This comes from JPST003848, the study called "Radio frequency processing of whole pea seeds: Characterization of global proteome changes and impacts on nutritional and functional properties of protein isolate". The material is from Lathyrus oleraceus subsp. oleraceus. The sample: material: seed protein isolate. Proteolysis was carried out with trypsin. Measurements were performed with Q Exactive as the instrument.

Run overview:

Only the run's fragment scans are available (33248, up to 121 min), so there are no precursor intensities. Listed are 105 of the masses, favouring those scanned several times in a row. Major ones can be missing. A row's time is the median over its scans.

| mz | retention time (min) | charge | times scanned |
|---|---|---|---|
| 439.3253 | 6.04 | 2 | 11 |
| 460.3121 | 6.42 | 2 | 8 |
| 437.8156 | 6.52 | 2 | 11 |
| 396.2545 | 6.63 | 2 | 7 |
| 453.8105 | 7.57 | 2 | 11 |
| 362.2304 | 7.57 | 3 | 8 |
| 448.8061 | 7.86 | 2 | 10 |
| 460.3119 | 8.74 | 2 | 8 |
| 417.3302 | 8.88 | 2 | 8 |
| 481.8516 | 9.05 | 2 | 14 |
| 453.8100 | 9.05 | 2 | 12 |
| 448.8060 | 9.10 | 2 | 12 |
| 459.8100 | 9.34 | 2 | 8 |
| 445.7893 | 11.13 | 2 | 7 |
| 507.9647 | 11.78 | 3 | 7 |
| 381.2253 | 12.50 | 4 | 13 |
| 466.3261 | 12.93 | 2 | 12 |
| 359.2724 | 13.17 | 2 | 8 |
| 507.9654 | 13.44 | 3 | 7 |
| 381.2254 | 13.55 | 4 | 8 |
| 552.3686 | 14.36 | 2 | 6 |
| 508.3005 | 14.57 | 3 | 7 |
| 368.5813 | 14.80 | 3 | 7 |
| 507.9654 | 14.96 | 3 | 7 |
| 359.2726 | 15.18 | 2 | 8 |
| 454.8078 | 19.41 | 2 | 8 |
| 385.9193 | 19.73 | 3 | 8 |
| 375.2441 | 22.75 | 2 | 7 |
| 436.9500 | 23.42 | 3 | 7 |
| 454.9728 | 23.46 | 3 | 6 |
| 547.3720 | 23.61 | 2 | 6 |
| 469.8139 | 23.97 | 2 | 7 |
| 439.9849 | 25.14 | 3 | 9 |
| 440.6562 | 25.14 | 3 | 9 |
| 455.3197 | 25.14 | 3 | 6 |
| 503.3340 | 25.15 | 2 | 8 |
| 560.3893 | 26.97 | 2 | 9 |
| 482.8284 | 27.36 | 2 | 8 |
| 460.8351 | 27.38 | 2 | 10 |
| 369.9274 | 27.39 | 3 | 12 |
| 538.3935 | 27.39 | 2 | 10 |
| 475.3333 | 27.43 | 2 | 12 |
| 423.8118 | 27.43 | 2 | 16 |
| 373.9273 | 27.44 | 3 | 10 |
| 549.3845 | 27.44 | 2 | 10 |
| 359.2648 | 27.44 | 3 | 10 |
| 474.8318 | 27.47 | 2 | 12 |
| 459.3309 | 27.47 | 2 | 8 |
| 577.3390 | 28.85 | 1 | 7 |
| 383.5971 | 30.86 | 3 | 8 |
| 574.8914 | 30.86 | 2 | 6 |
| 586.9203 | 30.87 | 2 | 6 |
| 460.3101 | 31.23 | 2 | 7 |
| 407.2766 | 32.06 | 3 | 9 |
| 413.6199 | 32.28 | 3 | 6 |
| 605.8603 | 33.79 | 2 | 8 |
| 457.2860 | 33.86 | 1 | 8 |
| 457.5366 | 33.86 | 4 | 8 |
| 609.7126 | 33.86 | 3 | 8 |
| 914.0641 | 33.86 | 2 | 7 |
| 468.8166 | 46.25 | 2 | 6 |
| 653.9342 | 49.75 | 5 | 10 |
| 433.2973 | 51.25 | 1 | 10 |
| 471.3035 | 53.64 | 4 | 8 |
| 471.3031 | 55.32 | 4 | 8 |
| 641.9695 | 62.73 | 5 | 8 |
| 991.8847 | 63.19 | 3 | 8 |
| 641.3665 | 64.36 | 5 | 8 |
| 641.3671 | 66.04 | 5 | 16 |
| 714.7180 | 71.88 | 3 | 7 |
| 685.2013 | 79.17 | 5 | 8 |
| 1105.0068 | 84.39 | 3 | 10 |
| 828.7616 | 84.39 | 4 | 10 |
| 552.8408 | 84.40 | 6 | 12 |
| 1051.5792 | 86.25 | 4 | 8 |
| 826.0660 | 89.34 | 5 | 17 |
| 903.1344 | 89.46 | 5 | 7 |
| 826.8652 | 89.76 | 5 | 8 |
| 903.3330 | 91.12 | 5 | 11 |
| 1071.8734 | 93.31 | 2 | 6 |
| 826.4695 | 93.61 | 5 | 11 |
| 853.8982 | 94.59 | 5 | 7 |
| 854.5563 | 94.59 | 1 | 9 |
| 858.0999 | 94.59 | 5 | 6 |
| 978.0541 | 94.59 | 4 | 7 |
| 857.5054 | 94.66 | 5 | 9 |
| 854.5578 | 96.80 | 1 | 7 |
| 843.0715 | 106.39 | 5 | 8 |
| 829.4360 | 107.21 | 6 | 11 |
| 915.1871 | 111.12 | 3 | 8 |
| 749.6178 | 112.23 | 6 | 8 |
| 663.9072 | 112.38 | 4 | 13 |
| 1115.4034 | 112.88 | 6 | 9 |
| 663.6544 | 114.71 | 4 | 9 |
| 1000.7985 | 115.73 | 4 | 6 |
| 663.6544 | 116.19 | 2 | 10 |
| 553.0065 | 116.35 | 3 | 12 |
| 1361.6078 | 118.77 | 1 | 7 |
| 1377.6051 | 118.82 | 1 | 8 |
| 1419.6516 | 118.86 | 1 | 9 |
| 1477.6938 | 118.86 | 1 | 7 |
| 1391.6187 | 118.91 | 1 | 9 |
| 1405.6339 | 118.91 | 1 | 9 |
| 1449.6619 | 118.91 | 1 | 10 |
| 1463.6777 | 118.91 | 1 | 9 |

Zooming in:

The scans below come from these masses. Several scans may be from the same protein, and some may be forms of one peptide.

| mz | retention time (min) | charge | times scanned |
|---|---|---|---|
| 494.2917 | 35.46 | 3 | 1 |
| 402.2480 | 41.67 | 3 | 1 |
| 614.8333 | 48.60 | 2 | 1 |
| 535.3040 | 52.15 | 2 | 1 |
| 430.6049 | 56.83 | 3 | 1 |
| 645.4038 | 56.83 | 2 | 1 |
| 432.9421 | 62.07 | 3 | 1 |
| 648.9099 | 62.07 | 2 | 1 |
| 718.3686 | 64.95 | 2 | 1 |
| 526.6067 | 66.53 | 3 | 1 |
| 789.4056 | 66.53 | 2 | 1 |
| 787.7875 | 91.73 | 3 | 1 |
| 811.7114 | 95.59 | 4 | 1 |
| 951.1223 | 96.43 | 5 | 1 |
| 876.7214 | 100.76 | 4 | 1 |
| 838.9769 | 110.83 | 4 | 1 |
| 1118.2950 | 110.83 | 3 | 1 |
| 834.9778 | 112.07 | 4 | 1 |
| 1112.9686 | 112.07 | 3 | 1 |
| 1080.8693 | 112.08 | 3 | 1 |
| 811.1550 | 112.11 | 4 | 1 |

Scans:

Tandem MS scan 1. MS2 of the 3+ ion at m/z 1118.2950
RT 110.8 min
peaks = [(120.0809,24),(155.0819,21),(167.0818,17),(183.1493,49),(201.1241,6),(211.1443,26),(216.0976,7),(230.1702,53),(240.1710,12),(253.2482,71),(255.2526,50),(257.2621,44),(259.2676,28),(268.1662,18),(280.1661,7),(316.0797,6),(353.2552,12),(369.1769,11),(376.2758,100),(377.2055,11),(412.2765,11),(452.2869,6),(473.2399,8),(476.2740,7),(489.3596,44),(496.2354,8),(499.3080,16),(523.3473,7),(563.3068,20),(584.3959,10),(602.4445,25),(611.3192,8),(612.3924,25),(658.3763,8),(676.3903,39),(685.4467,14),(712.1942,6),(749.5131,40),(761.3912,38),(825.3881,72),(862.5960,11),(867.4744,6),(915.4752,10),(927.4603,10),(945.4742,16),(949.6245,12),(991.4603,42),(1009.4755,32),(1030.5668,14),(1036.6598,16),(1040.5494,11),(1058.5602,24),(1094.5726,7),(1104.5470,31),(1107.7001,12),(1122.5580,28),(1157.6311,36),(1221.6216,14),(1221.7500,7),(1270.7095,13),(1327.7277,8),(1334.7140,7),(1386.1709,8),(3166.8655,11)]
Assigned peaks: 376.2758 is y1, 825.3881 is b5, 230.1702 is whole tag, 183.1493 is int. PI-CO, 489.3596 is y2, 991.4603 is b7-H2O, 749.5131 is y4, 676.3903 is b4, 761.3912 is b5-CH4SO, 1157.6311 is b9-CH4SO, 1009.4755 is b7, 1104.5470 is b8-H2O, 1122.5580 is b8, 211.1443 is int. PI, 602.4445 is y3, 612.3924 is b4-CH4SO, 120.0809 is F immonium, 1058.5602 is b8-CH4SO, 155.0819 is int. GP, 563.3068 is b3, 268.1662 is int. LGP, 499.3080 is b3-CH4SO, 945.4742 is b7-CH4SO, 1036.6598 is y7, 1221.6216 is b9, 1270.7095 is b10-CH4SO, 949.6245 is y6, 1107.7001 is y8, 862.5960 is y5, 412.2765 is b2-CH4SO, 377.2055 is b1, 658.3763 is b4-H2O, 1327.7277 is b11-CH4SO, 1221.7500 is y9, 1334.7140 is b10, 476.2740 is b2, 216.0976 is int. QS, 452.2869 is int. PILQ, 201.1241 is int. SI
Proposed peptides: {"[+229.1629]-M[+15.9949]VSIC[+45.9877]PSLVLGPILQSTTNASSLFLIK[+229.1629]": 0.90}
Source protein: NAD-dependent epimerase/dehydratase domain-containing protein (KIW84_076980, A0A9D4VZ76)

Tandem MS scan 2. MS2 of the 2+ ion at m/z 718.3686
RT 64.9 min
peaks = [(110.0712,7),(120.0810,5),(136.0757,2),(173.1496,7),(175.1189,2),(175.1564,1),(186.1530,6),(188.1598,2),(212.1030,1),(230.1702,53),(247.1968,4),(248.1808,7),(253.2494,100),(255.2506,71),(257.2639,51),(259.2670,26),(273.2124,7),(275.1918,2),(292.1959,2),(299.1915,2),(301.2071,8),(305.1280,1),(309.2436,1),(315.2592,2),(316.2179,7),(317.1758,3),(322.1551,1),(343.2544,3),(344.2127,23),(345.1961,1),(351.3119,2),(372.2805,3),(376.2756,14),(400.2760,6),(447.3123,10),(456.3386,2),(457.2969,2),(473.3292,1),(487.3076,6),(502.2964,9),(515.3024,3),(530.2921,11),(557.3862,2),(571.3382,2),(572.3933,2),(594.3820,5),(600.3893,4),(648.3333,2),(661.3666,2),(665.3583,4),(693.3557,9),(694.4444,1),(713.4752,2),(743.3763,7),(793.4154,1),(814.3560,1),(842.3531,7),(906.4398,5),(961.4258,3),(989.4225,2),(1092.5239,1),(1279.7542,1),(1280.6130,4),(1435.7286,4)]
Assigned peaks: 230.1702 is whole tag, 344.2127 is b1, 376.2756 is y1, 530.2921 is b2, 447.3123 is y2, 502.2964 is a2, 693.3557 is b3, 316.2179 is a1, 842.3531 is b4, 743.3763 is y4, 120.0810 is F immonium, 594.3820 is y3, 906.4398 is y5, 665.3583 is a3, 1435.7286 is prec, 961.4258 is a5, 989.4225 is b5, 136.0757 is Y immonium, 814.3560 is a4, 1092.5239 is y6
Proposed peptides: {"[+229.1629]-NWYC[+45.9877]FAK[+229.1629]": 0.90}
Source protein: NAD-dependent epimerase/dehydratase domain-containing protein (KIW84_076980, A0A9D4VZ76)

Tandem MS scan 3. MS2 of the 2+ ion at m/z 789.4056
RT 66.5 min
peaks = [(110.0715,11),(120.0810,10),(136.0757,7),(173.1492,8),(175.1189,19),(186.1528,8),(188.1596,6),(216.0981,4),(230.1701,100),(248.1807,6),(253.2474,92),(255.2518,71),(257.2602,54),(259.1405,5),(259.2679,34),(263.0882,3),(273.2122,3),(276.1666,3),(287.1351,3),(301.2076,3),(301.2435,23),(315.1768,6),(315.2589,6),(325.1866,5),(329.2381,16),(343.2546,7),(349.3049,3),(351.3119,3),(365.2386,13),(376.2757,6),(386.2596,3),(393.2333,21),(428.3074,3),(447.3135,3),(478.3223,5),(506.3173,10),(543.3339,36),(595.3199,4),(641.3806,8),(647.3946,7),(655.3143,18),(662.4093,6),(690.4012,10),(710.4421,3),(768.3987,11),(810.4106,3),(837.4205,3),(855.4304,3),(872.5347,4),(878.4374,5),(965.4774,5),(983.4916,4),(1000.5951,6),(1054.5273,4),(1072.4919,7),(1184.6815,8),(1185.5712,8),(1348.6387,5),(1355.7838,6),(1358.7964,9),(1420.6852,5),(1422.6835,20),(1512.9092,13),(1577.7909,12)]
Assigned peaks: 230.1701 is whole tag, 393.2333 is b1, 175.1189 is y1, 655.3143 is b3, 365.2386 is a1, 768.3987 is b4, 120.0810 is F immonium, 506.3173 is b2, 1185.5712 is y10, 1072.4919 is y9, 136.0757 is Y immonium, 965.4774 is b6-H2O, 478.3223 is a2, 259.1405 is y2-NH3, 983.4916 is b6, 1054.5273 is b7, 595.3199 is y5, 837.4205 is b5-H2O, 855.4304 is b5, 276.1666 is y2, 810.4106 is y7, 287.1351 is int. SQA
Proposed peptides: {"[+229.1629]-YIC[+45.9877]ISQAFTTR": 0.90}
Source protein: NAD-dependent epimerase/dehydratase domain-containing protein (KIW84_076980, A0A9D4VZ76)

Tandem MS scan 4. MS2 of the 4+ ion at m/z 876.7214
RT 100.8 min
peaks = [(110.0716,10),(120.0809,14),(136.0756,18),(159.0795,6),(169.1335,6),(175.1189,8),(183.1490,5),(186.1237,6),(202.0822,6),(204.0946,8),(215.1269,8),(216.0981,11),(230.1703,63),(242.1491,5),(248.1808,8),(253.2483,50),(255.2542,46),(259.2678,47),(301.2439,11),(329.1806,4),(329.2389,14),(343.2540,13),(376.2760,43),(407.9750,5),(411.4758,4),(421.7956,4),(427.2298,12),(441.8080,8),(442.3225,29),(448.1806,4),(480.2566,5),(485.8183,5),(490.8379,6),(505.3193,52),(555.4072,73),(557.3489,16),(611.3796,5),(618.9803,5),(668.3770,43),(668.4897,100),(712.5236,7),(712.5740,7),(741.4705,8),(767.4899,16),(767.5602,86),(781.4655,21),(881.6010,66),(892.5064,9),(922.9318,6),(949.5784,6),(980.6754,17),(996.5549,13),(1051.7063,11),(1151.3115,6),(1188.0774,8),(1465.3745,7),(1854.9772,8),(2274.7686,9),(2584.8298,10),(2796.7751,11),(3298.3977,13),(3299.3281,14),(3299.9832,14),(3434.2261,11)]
Assigned peaks: 668.4897 is b4, 767.5602 is b5, 555.4072 is b3, 881.6010 is b6, 230.1703 is whole tag, 505.3193 is y2, 376.2760 is y1, 668.3770 is y3, 442.3225 is b2, 781.4655 is y4, 136.0756 is Y immonium, 980.6754 is b7, 329.2389 is b1, 996.5549 is y6, 216.0981 is int. SQ, 1051.7063 is b8, 301.2439 is a1, 202.0822 is int. NS, 242.1491 is int. QL, 329.1806 is int. LTN
Proposed peptides: {"[+229.1629]-VLIIVNVASQC[+45.9877]GLTNSNYTELSQLYEK[+229.1629]": 0.90}
Source protein: Glutathione peroxidase (KIW84_070882, A0A9D4ZU59)

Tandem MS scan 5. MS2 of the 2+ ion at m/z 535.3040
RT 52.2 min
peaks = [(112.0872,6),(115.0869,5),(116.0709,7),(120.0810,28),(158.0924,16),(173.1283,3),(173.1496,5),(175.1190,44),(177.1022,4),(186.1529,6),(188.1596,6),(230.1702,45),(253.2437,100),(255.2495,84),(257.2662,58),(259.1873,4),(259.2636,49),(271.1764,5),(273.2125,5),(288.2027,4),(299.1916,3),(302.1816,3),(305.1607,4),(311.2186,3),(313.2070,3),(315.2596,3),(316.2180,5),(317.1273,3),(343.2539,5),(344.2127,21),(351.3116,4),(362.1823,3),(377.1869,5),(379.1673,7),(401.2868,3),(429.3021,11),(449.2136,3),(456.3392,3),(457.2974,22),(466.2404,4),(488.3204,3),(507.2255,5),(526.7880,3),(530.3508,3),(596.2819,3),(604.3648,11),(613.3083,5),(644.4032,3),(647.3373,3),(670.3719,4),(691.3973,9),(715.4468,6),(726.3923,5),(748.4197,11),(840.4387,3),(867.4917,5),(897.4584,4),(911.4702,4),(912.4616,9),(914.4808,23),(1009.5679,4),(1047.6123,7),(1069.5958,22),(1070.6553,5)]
Assigned peaks: 230.1702 is whole tag, 175.1190 is y1, 120.0810 is F immonium, 457.2974 is b2, 1069.5958 is prec, 344.2127 is b1, 158.0924 is y1-NH3, 429.3021 is a2, 604.3648 is b3, 691.3973 is b4, 112.0872 is R-NH3 immonium, 316.2180 is a1, 726.3923 is y6, 613.3083 is y5, 466.2404 is y4, 362.1823 is y3-NH3, 449.2136 is y4-NH3, 596.2819 is y5-NH3, 526.7880 is prec-NH3^2
Proposed peptides: {"(tmt)-NIFSFGR": 0.50, "(tmt)-NISFFGR": 0.20, "(tmt)-NISFGFR": 0.05, "anything else": 0.25}
The order of two neighbouring residues is in doubt.

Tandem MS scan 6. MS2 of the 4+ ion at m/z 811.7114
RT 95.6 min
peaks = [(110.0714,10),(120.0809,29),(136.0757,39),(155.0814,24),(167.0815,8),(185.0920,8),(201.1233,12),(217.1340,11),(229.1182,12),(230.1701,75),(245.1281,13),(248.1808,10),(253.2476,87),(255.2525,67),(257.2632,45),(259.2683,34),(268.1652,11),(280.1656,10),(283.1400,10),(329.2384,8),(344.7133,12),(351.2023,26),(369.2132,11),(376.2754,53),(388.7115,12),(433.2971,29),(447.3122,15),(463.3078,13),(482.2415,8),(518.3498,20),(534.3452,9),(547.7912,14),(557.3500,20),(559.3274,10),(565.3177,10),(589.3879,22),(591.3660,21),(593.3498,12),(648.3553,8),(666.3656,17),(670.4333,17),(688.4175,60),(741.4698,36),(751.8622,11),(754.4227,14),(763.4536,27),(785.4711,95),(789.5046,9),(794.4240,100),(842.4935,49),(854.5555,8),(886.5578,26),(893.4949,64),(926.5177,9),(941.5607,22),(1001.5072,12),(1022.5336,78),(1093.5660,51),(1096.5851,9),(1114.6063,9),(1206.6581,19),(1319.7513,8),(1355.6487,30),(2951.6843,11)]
Assigned peaks: 794.4240 is b5, 785.4711 is y6, 1022.5336 is b7, 230.1701 is whole tag, 893.4949 is b6, 688.4175 is y5, 376.2754 is y1, 1093.5660 is b8, 842.4935 is y7, 433.2971 is y2, 120.0809 is F immonium, 351.2023 is int. VGPP, 155.0814 is int. PG, 941.5607 is y8, 591.3660 is y4, 1206.6581 is b9, 666.3656 is b4, 201.1233 is int. IS, 344.7133 is y5^2, 229.1182 is int. VE, 369.2132 is int. PGLT, 268.1652 is int. PGL, 283.1400 is int. QPG, 565.3177 is b3, 534.3452 is y3, 648.3553 is b4-H2O, 1319.7513 is b10
Proposed peptides: {"(tmt)-FTSTQVEAIISGIQPGLTMVVGPPGTGK(tmt)": 0.99}
Source protein: Intron-binding protein aquarius (KIW84_063184, A0A9D4W9E5)

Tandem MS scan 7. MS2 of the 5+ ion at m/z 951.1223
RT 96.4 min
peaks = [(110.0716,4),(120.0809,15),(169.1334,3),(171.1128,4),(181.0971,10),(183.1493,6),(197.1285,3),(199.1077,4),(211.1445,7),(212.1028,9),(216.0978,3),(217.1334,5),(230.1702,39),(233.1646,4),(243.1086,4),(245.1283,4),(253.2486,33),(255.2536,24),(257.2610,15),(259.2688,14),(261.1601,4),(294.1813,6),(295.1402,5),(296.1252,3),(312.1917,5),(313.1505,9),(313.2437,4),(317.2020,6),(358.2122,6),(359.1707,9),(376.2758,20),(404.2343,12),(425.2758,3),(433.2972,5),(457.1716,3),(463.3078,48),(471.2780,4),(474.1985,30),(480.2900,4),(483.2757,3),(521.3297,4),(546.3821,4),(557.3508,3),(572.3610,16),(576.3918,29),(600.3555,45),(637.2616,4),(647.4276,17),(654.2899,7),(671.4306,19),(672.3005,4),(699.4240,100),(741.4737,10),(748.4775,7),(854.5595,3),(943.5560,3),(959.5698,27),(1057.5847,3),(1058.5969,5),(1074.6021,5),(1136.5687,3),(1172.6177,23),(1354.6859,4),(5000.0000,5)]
Assigned peaks: 699.4240 is b5, 463.3078 is y2, 600.3555 is b4, 230.1702 is whole tag, 474.1985 is int. PFND, 576.3918 is y3, 959.5698 is y7, 1172.6177 is b9, 376.2758 is y1, 671.4306 is a5, 647.4276 is y4, 572.3610 is a4, 120.0809 is F immonium, 404.2343 is b2, 181.0971 is int. PT-H2O, 359.1707 is int. PFN, 212.1028 is int. PN, 313.1505 is int. PNT, 211.1445 is int. PI, 748.4775 is y5, 317.2020 is b1, 294.1813 is int. PTL-H2O, 358.2122 is int. PIF, 183.1493 is int. PI-CO, 1074.6021 is y8, 312.1917 is int. PTL, 217.1334 is int. PF-CO, 295.1402 is int. PNT-H2O, 233.1646 is int. LF-CO, 672.3005 is int. PFNDPT, 480.2900 is y7^2, 245.1283 is int. PF, 171.1128 is int. LG, 243.1086 is int. NQ, 199.1077 is int. PT, 521.3297 is int. YK(tmt), 261.1601 is int. LF, 425.2758 is int. PTLL, 216.0978 is int. NT, 1057.5847 is b8, 169.1334 is int. PV-CO, 197.1285 is int. PV, 483.2757 is b3-H2O
Proposed peptides: {"(tmt)-SSPVVPFNDPTLLFANAGMNQYK(tmt)PIFLGTVDPNTALSK(tmt)": 0.90}
Source protein: Alanine--tRNA ligase (KIW84_074006, A0A9D4VSK7)

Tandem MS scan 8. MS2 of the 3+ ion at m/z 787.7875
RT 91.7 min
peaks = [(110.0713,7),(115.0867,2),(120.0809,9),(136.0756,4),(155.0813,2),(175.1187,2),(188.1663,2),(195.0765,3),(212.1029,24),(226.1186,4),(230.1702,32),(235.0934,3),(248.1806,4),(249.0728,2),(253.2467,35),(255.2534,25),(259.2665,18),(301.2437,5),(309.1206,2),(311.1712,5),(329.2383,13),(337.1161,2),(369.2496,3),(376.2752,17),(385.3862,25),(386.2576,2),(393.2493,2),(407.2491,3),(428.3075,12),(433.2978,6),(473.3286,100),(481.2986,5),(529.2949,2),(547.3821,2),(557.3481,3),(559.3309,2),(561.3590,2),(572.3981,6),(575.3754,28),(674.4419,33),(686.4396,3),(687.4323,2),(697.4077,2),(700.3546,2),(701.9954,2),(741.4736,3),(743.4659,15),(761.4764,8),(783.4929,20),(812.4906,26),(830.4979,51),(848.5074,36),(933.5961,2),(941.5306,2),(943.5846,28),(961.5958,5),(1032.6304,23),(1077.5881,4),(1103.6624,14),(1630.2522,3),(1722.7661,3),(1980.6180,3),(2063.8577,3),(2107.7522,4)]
Assigned peaks: 473.3286 is y2, 830.4979 is b6-H2O, 848.5074 is b6, 674.4419 is b4, 230.1702 is whole tag, 575.3754 is b3, 943.5846 is b7-H2O, 212.1029 is int. NP, 1032.6304 is b8, 783.4929 is y5, 376.2752 is y1, 743.4659 is b5-H2O, 1103.6624 is b9, 329.2383 is b1, 428.3075 is b2, 120.0809 is F immonium, 761.4764 is b5, 572.3981 is y3, 311.1712 is int. PNV, 961.5958 is b7, 301.2437 is a1, 686.4396 is y4, 933.5961 is a7, 547.3821 is a3, 249.0728 is int. VC[+45.9877]
Proposed peptides: {"[+229.1629]-VVFVSSIAAVC[+45.9877]INPNVPK[+229.1629]": 0.90}
Source protein: NAD-dependent epimerase/dehydratase domain-containing protein (KIW84_076980, A0A9D4VZ76)

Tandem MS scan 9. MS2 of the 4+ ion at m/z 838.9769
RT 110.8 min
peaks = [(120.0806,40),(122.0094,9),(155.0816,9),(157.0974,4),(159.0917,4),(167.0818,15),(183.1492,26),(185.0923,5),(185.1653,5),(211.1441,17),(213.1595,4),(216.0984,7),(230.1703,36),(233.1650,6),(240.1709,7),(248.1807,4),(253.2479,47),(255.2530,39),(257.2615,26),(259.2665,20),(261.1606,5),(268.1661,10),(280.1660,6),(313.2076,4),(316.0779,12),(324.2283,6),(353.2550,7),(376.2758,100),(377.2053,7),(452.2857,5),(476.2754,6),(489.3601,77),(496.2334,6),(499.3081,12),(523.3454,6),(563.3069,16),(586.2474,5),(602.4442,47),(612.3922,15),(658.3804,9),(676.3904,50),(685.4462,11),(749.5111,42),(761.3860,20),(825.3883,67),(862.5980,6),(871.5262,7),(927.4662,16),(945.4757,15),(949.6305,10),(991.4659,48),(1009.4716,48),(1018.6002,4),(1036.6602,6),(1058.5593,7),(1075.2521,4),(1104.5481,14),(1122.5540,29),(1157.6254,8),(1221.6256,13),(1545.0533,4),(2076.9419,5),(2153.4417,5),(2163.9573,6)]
The same neutral mass as scan 1, in a different charge state and at about the same time. The peaks in common include scan 1's b9, y1, y2, y3, y4, y5, y6 and y7.
Assigned peaks: 376.2758 is y1, 489.3601 is y2, 825.3883 is b5, 676.3904 is b4, 1009.4716 is b7, 991.4659 is b7-H2O, 602.4442 is y3, 749.5111 is y4, 120.0806 is F immonium, 230.1703 is whole tag, 1122.5540 is b8, 183.1492 is int. PI-CO, 761.3860 is b5-CH4SO, 211.1441 is int. PI, 563.3069 is b3, 612.3922 is b4-CH4SO, 167.0818 is int. PS-H2O, 945.4757 is b7-CH4SO, 1104.5481 is b8-H2O, 1221.6256 is b9, 499.3081 is b3-CH4SO, 949.6305 is y6, 268.1661 is int. LGP, 658.3804 is b4-H2O, 155.0816 is int. GP, 1157.6254 is b9-CH4SO, 1058.5593 is b8-CH4SO, 216.0984 is int. QS, 377.2053 is b1, 476.2754 is b2, 862.5980 is y5, 324.2283 is int. PIL, 1036.6602 is y7, 233.1650 is int. LF-CO, 185.0923 is int. PS, 185.1653 is int. LV-CO, 261.1606 is int. LF, 452.2857 is int. PILQ, 157.0974 is int. PS-CO, 213.1595 is int. LV
Proposed peptides: {"[+229.1629]-M[+15.9949]VSIC[+45.9877]PSLVLGPILQSTTNASSLFLIK[+229.1629]": 0.90}
Source protein: NAD-dependent epimerase/dehydratase domain-containing protein (KIW84_076980, A0A9D4VZ76)

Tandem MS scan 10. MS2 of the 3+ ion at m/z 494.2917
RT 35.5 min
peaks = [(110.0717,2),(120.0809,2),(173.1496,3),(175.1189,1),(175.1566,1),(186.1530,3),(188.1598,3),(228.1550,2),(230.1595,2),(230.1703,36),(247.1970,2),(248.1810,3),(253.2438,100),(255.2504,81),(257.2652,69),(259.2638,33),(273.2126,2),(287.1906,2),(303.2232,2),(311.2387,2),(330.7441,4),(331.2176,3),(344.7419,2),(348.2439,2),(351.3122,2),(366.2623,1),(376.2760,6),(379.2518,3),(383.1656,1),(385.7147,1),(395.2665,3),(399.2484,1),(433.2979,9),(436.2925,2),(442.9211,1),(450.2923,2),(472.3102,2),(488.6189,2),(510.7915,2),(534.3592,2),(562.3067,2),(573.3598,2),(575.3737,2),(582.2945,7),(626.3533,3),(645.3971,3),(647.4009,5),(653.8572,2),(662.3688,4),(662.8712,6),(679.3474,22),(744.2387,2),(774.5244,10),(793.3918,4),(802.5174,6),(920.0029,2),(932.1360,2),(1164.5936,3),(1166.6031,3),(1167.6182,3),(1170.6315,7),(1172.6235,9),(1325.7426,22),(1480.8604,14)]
Assigned peaks: 230.1703 is whole tag, 679.3474 is y4, 1480.8604 is prec, 774.5244 is a3, 433.2979 is y2, 582.2945 is y3, 802.5174 is b3, 376.2760 is y1, 793.3918 is y5, 331.2176 is b1, 303.2232 is a1, 488.6189 is prec-NH3^3, 450.2923 is b4^2, 344.7419 is b2^2
Proposed peptides: {"[+229.1629]-TK[+229.1629]NPC[+45.9877]GK[+229.1629]": 0.90}
Source protein: Sulfite reductase [ferredoxin], chloroplastic (SIR, Q75NZ0)

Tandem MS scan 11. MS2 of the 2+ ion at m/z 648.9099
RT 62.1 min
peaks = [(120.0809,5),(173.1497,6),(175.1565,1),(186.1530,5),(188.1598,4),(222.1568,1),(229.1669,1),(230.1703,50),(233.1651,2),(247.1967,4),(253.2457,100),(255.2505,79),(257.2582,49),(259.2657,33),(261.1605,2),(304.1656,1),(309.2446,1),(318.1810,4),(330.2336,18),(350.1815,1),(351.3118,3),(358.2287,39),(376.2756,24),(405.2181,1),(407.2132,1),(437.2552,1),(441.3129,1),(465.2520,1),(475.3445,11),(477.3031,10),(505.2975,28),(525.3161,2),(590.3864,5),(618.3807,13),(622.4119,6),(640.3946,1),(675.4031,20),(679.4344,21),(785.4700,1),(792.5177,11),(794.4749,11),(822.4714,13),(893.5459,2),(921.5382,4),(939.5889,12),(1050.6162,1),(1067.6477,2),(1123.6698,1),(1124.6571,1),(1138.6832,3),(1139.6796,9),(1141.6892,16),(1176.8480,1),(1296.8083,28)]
Assigned peaks: 230.1703 is whole tag, 358.2287 is b1, 1296.8083 is prec, 505.2975 is b2, 376.2756 is y1, 679.4344 is y4, 675.4031 is b4, 330.2336 is a1, 618.3807 is b3, 822.4714 is b5, 939.5889 is y6, 475.3445 is y2, 794.4749 is a5, 792.5177 is y5, 477.3031 is a2, 622.4119 is y3, 590.3864 is a3, 120.0809 is F immonium, 921.5382 is b6, 318.1810 is int. FLG, 893.5459 is a6, 640.3946 is prec-NH3^2, 465.2520 is int. FLGF, 304.1656 is int. GFV
Proposed peptides: {"(tmt)-QFLGFVK(tmt)": 0.99}
Source protein: Translationally-controlled tumor protein homolog (TCTP, P50906)

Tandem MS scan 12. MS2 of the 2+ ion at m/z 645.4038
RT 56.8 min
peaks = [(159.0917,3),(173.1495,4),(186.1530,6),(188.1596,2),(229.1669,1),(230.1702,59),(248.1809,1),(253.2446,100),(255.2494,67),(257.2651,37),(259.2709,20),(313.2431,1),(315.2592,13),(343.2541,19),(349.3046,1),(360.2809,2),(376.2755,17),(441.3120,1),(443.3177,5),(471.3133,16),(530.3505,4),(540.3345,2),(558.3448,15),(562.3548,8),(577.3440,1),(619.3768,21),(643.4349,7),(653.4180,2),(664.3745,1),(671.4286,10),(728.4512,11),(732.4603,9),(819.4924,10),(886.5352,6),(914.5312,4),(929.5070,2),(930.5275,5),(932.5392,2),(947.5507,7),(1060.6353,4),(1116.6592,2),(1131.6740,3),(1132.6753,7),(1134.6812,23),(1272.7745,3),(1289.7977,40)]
Assigned peaks: 230.1702 is whole tag, 1289.7977 is prec, 619.3768 is y3, 343.2541 is b1, 376.2755 is y1, 471.3133 is b2, 558.3448 is b3, 315.2592 is a1, 728.4512 is b5, 819.4924 is y5, 671.4286 is b4, 732.4603 is y4, 562.3548 is y2, 947.5507 is y6, 643.4349 is a4, 886.5352 is a6, 443.3177 is a2, 930.5275 is y6-NH3, 530.3505 is a3, 914.5312 is b6, 159.0917 is W immonium, 540.3345 is b3-H2O, 653.4180 is b4-H2O
Proposed peptides: {"(tmt)-LQSLGWK(tmt)": 0.99}
Source protein: NAD-dependent epimerase/dehydratase domain-containing protein (KIW84_076980, A0A9D4VZ76)

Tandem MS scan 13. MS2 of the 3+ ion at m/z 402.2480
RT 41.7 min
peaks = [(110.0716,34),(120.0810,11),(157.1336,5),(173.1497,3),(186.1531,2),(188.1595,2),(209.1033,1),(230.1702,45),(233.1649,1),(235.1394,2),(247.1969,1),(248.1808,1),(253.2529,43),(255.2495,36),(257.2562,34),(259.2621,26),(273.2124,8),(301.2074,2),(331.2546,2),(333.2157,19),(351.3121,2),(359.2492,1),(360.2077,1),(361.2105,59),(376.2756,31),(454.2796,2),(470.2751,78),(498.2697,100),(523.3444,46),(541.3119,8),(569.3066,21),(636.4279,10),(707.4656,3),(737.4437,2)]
Assigned peaks: none made
Proposed peptides: unidentified

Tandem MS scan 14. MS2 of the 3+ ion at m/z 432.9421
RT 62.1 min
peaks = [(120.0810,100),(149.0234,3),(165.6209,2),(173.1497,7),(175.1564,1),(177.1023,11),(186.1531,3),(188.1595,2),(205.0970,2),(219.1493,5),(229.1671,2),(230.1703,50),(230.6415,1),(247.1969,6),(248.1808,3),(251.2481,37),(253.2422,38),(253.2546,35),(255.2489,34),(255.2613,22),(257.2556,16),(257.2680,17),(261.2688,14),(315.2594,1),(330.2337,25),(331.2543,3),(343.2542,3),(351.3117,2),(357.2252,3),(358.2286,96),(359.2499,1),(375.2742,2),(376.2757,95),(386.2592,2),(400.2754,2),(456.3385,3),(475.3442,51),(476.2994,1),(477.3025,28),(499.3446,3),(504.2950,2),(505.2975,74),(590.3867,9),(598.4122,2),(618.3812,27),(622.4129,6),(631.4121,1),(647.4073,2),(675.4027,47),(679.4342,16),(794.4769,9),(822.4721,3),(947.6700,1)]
Same neutral mass as scan 11, at another charge and at about the same time. Shared peaks include scan 11's b2, b3, b4, b5, y1, y2, y3 and y4.
Assigned peaks: 120.0810 is F immonium, 358.2286 is b1, 376.2757 is y1, 505.2975 is b2, 475.3442 is y2, 230.1703 is whole tag, 675.4027 is b4, 477.3025 is a2, 618.3812 is b3, 330.2337 is a1, 679.4342 is y4, 177.1023 is int. GF-CO, 590.3867 is a3, 794.4769 is a5, 622.4129 is y3, 822.4721 is b5, 205.0970 is int. GF, 647.4073 is a4, 359.2499 is y1-NH3
Proposed peptides: {"(tmt)-QFLGFVK(tmt)": 0.99}
Source protein: Translationally-controlled tumor protein homolog (TCTP, P50906)

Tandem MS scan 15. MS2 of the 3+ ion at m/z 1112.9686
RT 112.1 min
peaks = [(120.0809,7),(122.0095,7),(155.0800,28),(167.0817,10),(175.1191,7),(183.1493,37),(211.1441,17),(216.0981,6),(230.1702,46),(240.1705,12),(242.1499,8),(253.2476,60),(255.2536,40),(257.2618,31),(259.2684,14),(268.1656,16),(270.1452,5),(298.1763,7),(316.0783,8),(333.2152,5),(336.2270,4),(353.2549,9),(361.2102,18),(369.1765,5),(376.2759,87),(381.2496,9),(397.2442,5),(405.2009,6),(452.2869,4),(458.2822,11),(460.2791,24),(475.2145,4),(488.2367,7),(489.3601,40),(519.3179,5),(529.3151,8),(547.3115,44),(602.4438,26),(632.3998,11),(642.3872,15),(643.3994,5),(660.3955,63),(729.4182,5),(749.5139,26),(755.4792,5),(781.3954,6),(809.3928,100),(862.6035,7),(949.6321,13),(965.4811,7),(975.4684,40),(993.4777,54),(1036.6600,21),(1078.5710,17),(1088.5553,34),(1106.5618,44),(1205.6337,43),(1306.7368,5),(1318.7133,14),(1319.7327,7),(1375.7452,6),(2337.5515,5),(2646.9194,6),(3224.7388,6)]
Against scan 1, the neutral mass is about 15.98 Da lighter. Recurring here: scan 1's y1, y2, y3, y4, y5, y6 and y7. Moved by the same mass: that scan's b4 to 660.3955, b5 to 809.3928, b7 to 993.4777, b8 to 1106.5618, b9 to 1205.6337.
Assigned peaks: 809.3928 is b5, 376.2759 is y1, 660.3955 is b4, 993.4777 is b7, 230.1702 is whole tag, 547.3115 is b3, 1106.5618 is b8, 1205.6337 is b9, 489.3601 is y2, 975.4684 is b7-H2O, 183.1493 is int. PI-CO, 1088.5553 is b8-H2O, 155.0800 is int. GP, 602.4438 is y3, 749.5139 is y4, 460.2791 is b2, 1036.6600 is y7, 361.2102 is b1, 211.1441 is int. PI, 1078.5710 is a8, 268.1656 is int. LGP, 642.3872 is b4-H2O, 1318.7133 is b10, 949.6321 is y6, 632.3998 is a4, 381.2496 is int. LGPI, 242.1499 is int. LQ, 862.6035 is y5, 298.1763 is int. PSL, 120.0809 is F immonium, 965.4811 is a7, 216.0981 is int. QS, 781.3954 is a5, 1375.7452 is b11, 333.2152 is a1, 519.3179 is a3, 397.2442 is int. PSLV, 452.2869 is int. PILQ
Proposed peptides: {"[+229.1629]-MVSIC[+45.9877]PSLVLGPILQSTTNASSLFLIK[+229.1629]": 0.90}
Source protein: NAD-dependent epimerase/dehydratase domain-containing protein (KIW84_076980, A0A9D4VZ76)

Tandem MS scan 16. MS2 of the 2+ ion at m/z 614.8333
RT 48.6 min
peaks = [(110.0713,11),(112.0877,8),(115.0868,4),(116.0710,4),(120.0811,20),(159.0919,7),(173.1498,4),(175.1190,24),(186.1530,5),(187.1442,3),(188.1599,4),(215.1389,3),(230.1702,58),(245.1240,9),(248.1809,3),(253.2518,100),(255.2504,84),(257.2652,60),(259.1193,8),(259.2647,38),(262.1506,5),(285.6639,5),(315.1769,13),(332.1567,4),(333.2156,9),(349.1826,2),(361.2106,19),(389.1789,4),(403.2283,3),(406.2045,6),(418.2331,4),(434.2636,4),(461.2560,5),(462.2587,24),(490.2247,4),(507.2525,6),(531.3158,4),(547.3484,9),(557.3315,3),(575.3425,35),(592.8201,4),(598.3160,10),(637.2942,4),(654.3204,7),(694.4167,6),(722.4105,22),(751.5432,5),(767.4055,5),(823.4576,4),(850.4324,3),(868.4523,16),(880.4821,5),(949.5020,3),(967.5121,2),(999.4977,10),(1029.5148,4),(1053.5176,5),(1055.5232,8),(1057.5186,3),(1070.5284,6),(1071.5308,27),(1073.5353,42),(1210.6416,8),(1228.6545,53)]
Assigned peaks: 230.1702 is whole tag, 1228.6545 is prec, 575.3425 is b3, 175.1190 is y1, 462.2587 is b2, 722.4105 is b4, 120.0811 is F immonium, 361.2106 is b1, 868.4523 is y8, 333.2156 is a1, 547.3484 is a3, 245.1240 is y2-NH3, 112.0877 is R-NH3 immonium, 654.3204 is y6, 507.2525 is y5, 406.2045 is y4, 694.4167 is a4, 880.4821 is b6, 767.4055 is y7, 262.1506 is y2, 823.4576 is b5, 637.2942 is y6-NH3, 332.1567 is y3-NH3, 434.2636 is a2, 389.1789 is y4-NH3, 490.2247 is y5-NH3, 557.3315 is b3-H2O, 949.5020 is b7-H2O, 349.1826 is y3, 967.5121 is b7
Proposed peptides: {"(tmt)-MTLFTGSSR": 0.99}
Source protein: Aldehyde dehydrogenase domain-containing protein (KIW84_041706, A0A9D5ASE6)

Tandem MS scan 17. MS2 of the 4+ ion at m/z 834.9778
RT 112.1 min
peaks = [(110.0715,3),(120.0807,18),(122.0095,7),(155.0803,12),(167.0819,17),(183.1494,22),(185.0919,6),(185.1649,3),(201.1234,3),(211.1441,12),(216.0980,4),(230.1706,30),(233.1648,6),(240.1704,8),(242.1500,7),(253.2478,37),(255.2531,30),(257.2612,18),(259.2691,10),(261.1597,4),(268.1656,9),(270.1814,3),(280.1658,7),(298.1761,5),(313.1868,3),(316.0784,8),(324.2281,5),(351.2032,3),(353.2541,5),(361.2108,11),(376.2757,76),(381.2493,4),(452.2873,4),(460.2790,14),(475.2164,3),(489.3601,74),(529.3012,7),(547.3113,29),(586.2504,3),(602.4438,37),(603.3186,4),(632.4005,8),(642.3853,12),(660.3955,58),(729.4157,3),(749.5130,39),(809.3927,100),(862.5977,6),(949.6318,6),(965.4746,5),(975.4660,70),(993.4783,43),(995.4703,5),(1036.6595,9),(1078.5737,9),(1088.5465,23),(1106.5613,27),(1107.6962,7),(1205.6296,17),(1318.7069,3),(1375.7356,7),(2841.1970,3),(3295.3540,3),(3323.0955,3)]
Same neutral mass as scan 15, in a different charge state and at about the same time. Recurring here: that scan's b11, y1, y2, y3, y4, y5, y6 and y7.
Assigned peaks: 809.3927 is b5, 376.2757 is y1, 489.3601 is y2, 975.4660 is b7-H2O, 660.3955 is b4, 993.4783 is b7, 749.5130 is y4, 602.4438 is y3, 230.1706 is whole tag, 547.3113 is b3, 1106.5613 is b8, 1088.5465 is b8-H2O, 183.1494 is int. PI-CO, 120.0807 is F immonium, 1205.6296 is b9, 167.0819 is int. PS-H2O, 460.2790 is b2, 211.1441 is int. PI, 642.3853 is b4-H2O, 155.0803 is int. GP, 361.2108 is b1, 268.1656 is int. LGP, 1036.6595 is y7, 1078.5737 is a8, 632.4005 is a4, 280.1658 is int. PSL-H2O, 529.3012 is b3-H2O, 1375.7356 is b11, 1107.6962 is y8, 242.1500 is int. LQ, 185.0919 is int. PS, 233.1648 is int. LF-CO, 949.6318 is y6, 862.5977 is y5, 324.2281 is int. PIL, 298.1761 is int. PSL, 452.2873 is int. PILQ, 261.1597 is int. LF, 381.2493 is int. LGPI, 216.0980 is int. QS, 1318.7069 is b10, 201.1234 is int. SI, 270.1814 is int. VLG
Proposed peptides: {"[+229.1629]-MVSIC[+45.9877]PSLVLGPILQSTTNASSLFLIK[+229.1629]": 0.90}
Source protein: NAD-dependent epimerase/dehydratase domain-containing protein (KIW84_076980, A0A9D4VZ76)

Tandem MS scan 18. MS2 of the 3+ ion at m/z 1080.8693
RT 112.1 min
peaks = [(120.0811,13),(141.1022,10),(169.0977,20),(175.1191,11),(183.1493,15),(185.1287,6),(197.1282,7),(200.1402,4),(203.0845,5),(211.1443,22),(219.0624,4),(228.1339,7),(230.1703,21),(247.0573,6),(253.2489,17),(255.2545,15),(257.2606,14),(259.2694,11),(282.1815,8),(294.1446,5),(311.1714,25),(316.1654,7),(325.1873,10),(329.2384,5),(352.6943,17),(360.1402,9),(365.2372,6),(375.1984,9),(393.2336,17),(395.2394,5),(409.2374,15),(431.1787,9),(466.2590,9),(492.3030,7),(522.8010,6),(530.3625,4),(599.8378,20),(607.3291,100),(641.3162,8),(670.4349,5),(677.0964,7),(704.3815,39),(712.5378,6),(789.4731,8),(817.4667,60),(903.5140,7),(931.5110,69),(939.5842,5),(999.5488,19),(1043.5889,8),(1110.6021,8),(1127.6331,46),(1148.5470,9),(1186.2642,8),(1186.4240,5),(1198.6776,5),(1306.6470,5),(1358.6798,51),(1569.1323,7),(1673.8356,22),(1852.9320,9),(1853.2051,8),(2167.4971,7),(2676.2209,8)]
Assigned peaks: 607.3291 is b3, 931.5110 is b6, 817.4667 is b5, 1358.6798 is y12, 1127.6331 is b8-H2O, 704.3815 is b4, 211.1443 is int. PL, 1673.8356 is y15, 230.1703 is whole tag, 169.0977 is int. PA, 999.5488 is y9, 393.2336 is b1, 183.1493 is int. PL-CO, 120.0811 is F immonium, 175.1191 is y1, 325.1873 is int. PLN, 141.1022 is int. PA-CO, 1148.5470 is y10, 360.1402 is int. PLC[+45.9877], 431.1787 is int. C[+45.9877]PLA, 375.1984 is y3, 282.1815 is int. PLA, 641.3162 is int. PLC[+45.9877]PLA, 789.4731 is a5, 903.5140 is a6, 228.1339 is int. LN, 316.1654 is int. PAF, 492.3030 is b2, 365.2372 is a1, 247.0573 is int. C[+45.9877]P, 185.1287 is int. LA, 1198.6776 is b9-H2O, 294.1446 is y5-H2O^2, 203.0845 is int. AM, 200.1402 is int. LN-CO, 219.0624 is int. C[+45.9877]P-CO
Proposed peptides: {"[+229.1629]-YVDPLNITAMAC[+45.9877]PAFPLC[+45.9877]PLAITEAER": 0.90}
Source protein: Sulfite reductase [ferredoxin], chloroplastic (SIR, Q75NZ0)

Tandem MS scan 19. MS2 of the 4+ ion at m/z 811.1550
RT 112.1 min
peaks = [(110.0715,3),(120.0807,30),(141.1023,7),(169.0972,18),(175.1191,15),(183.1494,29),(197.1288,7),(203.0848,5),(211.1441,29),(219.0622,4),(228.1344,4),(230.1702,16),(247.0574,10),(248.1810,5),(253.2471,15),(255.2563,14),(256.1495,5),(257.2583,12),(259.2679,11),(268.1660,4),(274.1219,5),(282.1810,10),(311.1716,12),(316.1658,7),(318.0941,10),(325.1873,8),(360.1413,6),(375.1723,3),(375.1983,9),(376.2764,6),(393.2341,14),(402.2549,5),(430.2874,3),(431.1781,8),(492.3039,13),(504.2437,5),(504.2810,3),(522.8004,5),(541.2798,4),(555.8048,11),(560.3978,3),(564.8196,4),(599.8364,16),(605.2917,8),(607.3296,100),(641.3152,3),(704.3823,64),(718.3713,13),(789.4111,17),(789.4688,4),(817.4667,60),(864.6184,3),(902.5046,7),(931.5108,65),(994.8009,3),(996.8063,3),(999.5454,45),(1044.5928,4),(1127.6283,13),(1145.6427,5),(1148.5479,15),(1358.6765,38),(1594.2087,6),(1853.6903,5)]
Assigned peaks: 607.3296 is b3, 931.5108 is b6, 704.3823 is b4, 817.4667 is b5, 999.5454 is y9, 1358.6765 is y12, 120.0807 is F immonium, 211.1441 is int. PL, 183.1494 is int. PL-CO, 169.0972 is int. PA, 789.4111 is y7, 230.1702 is whole tag, 1148.5479 is y10, 175.1191 is y1, 393.2341 is b1, 1127.6283 is b8-H2O, 718.3713 is y6, 492.3039 is b2, 282.1810 is int. PLA, 247.0574 is int. C[+45.9877]P, 318.0941 is int. AC[+45.9877]P, 375.1983 is y3, 605.2917 is y5, 325.1873 is int. PLN, 431.1781 is int. C[+45.9877]PLA, 141.1023 is int. PA-CO, 902.5046 is y8, 316.1658 is int. PAF, 360.1413 is int. PLC[+45.9877], 1145.6427 is b8, 203.0848 is int. AM, 504.2437 is y4, 274.1219 is int. AMA, 228.1344 is int. LN, 789.4688 is a5, 1044.5928 is b7, 219.0622 is int. C[+45.9877]P-CO, 375.1723 is int. TAMA, 641.3152 is int. PLC[+45.9877]PLA
Proposed peptides: {"[+229.1629]-YVDPLNITAMAC[+45.9877]PAFPLC[+45.9877]PLAITEAER picked at isotope +1": 0.90}
Source protein: Sulfite reductase [ferredoxin], chloroplastic (SIR, Q75NZ0)

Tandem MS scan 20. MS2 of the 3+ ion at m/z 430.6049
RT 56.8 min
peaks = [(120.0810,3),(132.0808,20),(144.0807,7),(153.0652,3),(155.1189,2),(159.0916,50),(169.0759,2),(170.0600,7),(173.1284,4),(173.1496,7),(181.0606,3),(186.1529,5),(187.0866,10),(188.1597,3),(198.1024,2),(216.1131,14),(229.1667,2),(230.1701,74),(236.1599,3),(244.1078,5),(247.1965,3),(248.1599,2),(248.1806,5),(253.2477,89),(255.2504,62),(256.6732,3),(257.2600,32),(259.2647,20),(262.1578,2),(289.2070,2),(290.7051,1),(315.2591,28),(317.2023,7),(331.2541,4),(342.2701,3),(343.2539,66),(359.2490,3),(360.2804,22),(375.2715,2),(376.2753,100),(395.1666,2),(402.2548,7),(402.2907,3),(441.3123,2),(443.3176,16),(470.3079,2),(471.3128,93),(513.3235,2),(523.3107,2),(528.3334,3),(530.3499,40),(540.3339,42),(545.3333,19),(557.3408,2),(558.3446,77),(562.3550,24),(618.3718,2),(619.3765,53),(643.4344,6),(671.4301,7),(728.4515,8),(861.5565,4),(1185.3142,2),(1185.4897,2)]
Same neutral mass as scan 12, at another charge and at about the same time. Recurring here: that scan's b1, b2, b3, b4, b5, y1, y2 and y3.
Assigned peaks: 376.2753 is y1, 471.3128 is b2, 558.3446 is b3, 230.1701 is whole tag, 343.2539 is b1, 619.3765 is y3, 159.0916 is W immonium, 540.3339 is b3-H2O, 530.3499 is a3, 315.2591 is a1, 562.3550 is y2, 545.3333 is y2-NH3, 443.3176 is a2, 216.1131 is int. GW-CO, 728.4515 is b5, 671.4301 is b4, 643.4344 is a4, 244.1078 is int. GW, 359.2490 is y1-NH3
Proposed peptides: {"(tmt)-LQSLGWK(tmt)": 0.99}
Source protein: NAD-dependent epimerase/dehydratase domain-containing protein (KIW84_076980, A0A9D4VZ76)

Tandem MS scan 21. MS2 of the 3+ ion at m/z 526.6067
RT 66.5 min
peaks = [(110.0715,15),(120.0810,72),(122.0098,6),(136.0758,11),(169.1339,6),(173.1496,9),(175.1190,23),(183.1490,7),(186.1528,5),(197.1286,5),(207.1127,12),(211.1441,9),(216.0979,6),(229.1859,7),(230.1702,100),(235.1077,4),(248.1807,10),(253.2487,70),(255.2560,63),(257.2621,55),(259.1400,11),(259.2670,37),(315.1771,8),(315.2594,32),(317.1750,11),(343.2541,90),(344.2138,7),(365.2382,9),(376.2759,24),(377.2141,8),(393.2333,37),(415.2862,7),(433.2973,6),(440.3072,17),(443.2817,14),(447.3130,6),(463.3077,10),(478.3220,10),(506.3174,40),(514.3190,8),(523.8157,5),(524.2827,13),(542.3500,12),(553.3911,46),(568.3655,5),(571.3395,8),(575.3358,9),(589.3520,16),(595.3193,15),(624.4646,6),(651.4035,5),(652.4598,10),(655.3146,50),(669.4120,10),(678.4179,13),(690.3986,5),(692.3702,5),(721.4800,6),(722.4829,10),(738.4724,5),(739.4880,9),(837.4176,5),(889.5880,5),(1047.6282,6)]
Same neutral mass as scan 3, in a different charge state and at about the same time. Recurring here: scan 3's b1, b2, b3, y1 and y5.
Assigned peaks: 230.1702 is whole tag, 120.0810 is F immonium, 655.3146 is b3, 506.3174 is b2, 393.2333 is b1, 175.1190 is y1, 595.3193 is y5, 524.2827 is y4, 136.0758 is Y immonium, 259.1400 is y2-NH3, 478.3220 is a2, 365.2382 is a1, 377.2141 is y3, 837.4176 is b5-H2O
Proposed peptides: {"[+229.1629]-YIC[+45.9877]ISQAFTTR": 0.90}
Source protein: NAD-dependent epimerase/dehydratase domain-containing protein (KIW84_076980, A0A9D4VZ76)

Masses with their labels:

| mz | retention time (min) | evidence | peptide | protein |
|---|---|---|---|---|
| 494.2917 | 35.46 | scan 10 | [+229.1629]-TK[+229.1629]NPC[+45.9877]GK[+229.1629] | SIR |
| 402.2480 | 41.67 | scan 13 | unknown | - |
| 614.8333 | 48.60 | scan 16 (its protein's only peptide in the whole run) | (tmt)-MTLFTGSSR | Aldehyde dehydrogenase domain-containing protein (A0A9D5ASE6) (rests on one peptide) |
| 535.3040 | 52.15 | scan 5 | (tmt)-NIFSFGR (only a guess) | - |
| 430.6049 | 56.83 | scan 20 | (tmt)-LQSLGWK(tmt) | NAD-dependent epimerase/dehydratase domain-containing protein (A0A9D4VZ76) |
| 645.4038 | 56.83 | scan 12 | (tmt)-LQSLGWK(tmt) | NAD-dependent epimerase/dehydratase domain-containing protein (A0A9D4VZ76) |
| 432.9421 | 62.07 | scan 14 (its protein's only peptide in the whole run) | (tmt)-QFLGFVK(tmt) | TCTP (rests on one peptide) |
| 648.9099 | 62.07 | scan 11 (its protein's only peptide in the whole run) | (tmt)-QFLGFVK(tmt) | TCTP (rests on one peptide) |
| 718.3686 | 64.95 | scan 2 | [+229.1629]-NWYC[+45.9877]FAK[+229.1629] | NAD-dependent epimerase/dehydratase domain-containing protein (A0A9D4VZ76) |
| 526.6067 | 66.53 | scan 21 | [+229.1629]-YIC[+45.9877]ISQAFTTR | NAD-dependent epimerase/dehydratase domain-containing protein (A0A9D4VZ76) |
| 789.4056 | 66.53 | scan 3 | [+229.1629]-YIC[+45.9877]ISQAFTTR | NAD-dependent epimerase/dehydratase domain-containing protein (A0A9D4VZ76) |
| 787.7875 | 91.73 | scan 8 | [+229.1629]-VVFVSSIAAVC[+45.9877]INPNVPK[+229.1629] | NAD-dependent epimerase/dehydratase domain-containing protein (A0A9D4VZ76) |
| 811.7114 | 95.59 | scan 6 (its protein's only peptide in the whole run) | (tmt)-FTSTQVEAIISGIQPGLTMVVGPPGTGK(tmt) | Intron-binding protein aquarius (A0A9D4W9E5) (rests on one peptide) |
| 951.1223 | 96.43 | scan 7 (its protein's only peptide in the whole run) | (tmt)-SSPVVPFNDPTLLFANAGMNQYK(tmt)PIFLGTVDPNTALSK(tmt) | Alanine--tRNA ligase (A0A9D4VSK7) (rests on one peptide) |
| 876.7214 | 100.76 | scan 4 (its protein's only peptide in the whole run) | [+229.1629]-VLIIVNVASQC[+45.9877]GLTNSNYTELSQLYEK[+229.1629] | Glutathione peroxidase (A0A9D4ZU59) (rests on one peptide) |
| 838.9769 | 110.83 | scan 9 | [+229.1629]-M[+15.9949]VSIC[+45.9877]PSLVLGPILQSTTNASSLFLIK[+229.1629] | NAD-dependent epimerase/dehydratase domain-containing protein (A0A9D4VZ76) |
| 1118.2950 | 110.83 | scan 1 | [+229.1629]-M[+15.9949]VSIC[+45.9877]PSLVLGPILQSTTNASSLFLIK[+229.1629] | NAD-dependent epimerase/dehydratase domain-containing protein (A0A9D4VZ76) |
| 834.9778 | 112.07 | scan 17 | [+229.1629]-MVSIC[+45.9877]PSLVLGPILQSTTNASSLFLIK[+229.1629] | NAD-dependent epimerase/dehydratase domain-containing protein (A0A9D4VZ76) |
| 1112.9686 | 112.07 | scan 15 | [+229.1629]-MVSIC[+45.9877]PSLVLGPILQSTTNASSLFLIK[+229.1629] | NAD-dependent epimerase/dehydratase domain-containing protein (A0A9D4VZ76) |
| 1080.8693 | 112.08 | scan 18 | [+229.1629]-YVDPLNITAMAC[+45.9877]PAFPLC[+45.9877]PLAITEAER | SIR |
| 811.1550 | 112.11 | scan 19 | [+229.1629]-YVDPLNITAMAC[+45.9877]PAFPLC[+45.9877]PLAITEAER picked at isotope +1 | SIR |

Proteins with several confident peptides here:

- Scans 1, 2, 3, 8, 9, 12, 15, 17, 20 and 21: 5 peptides of NAD-dependent epimerase/dehydratase domain-containing protein (KIW84_076980, A0A9D4VZ76). These scans cover residues 125-142, 162-168, 186-212, 249-259 and 292-298 of its 324 residues.
- Scans 10, 18 and 19: 2 peptides of Sulfite reductase [ferredoxin], chloroplastic (SIR, Q75NZ0). These scans cover residues 127-133 and 484-510 of its 685 residues.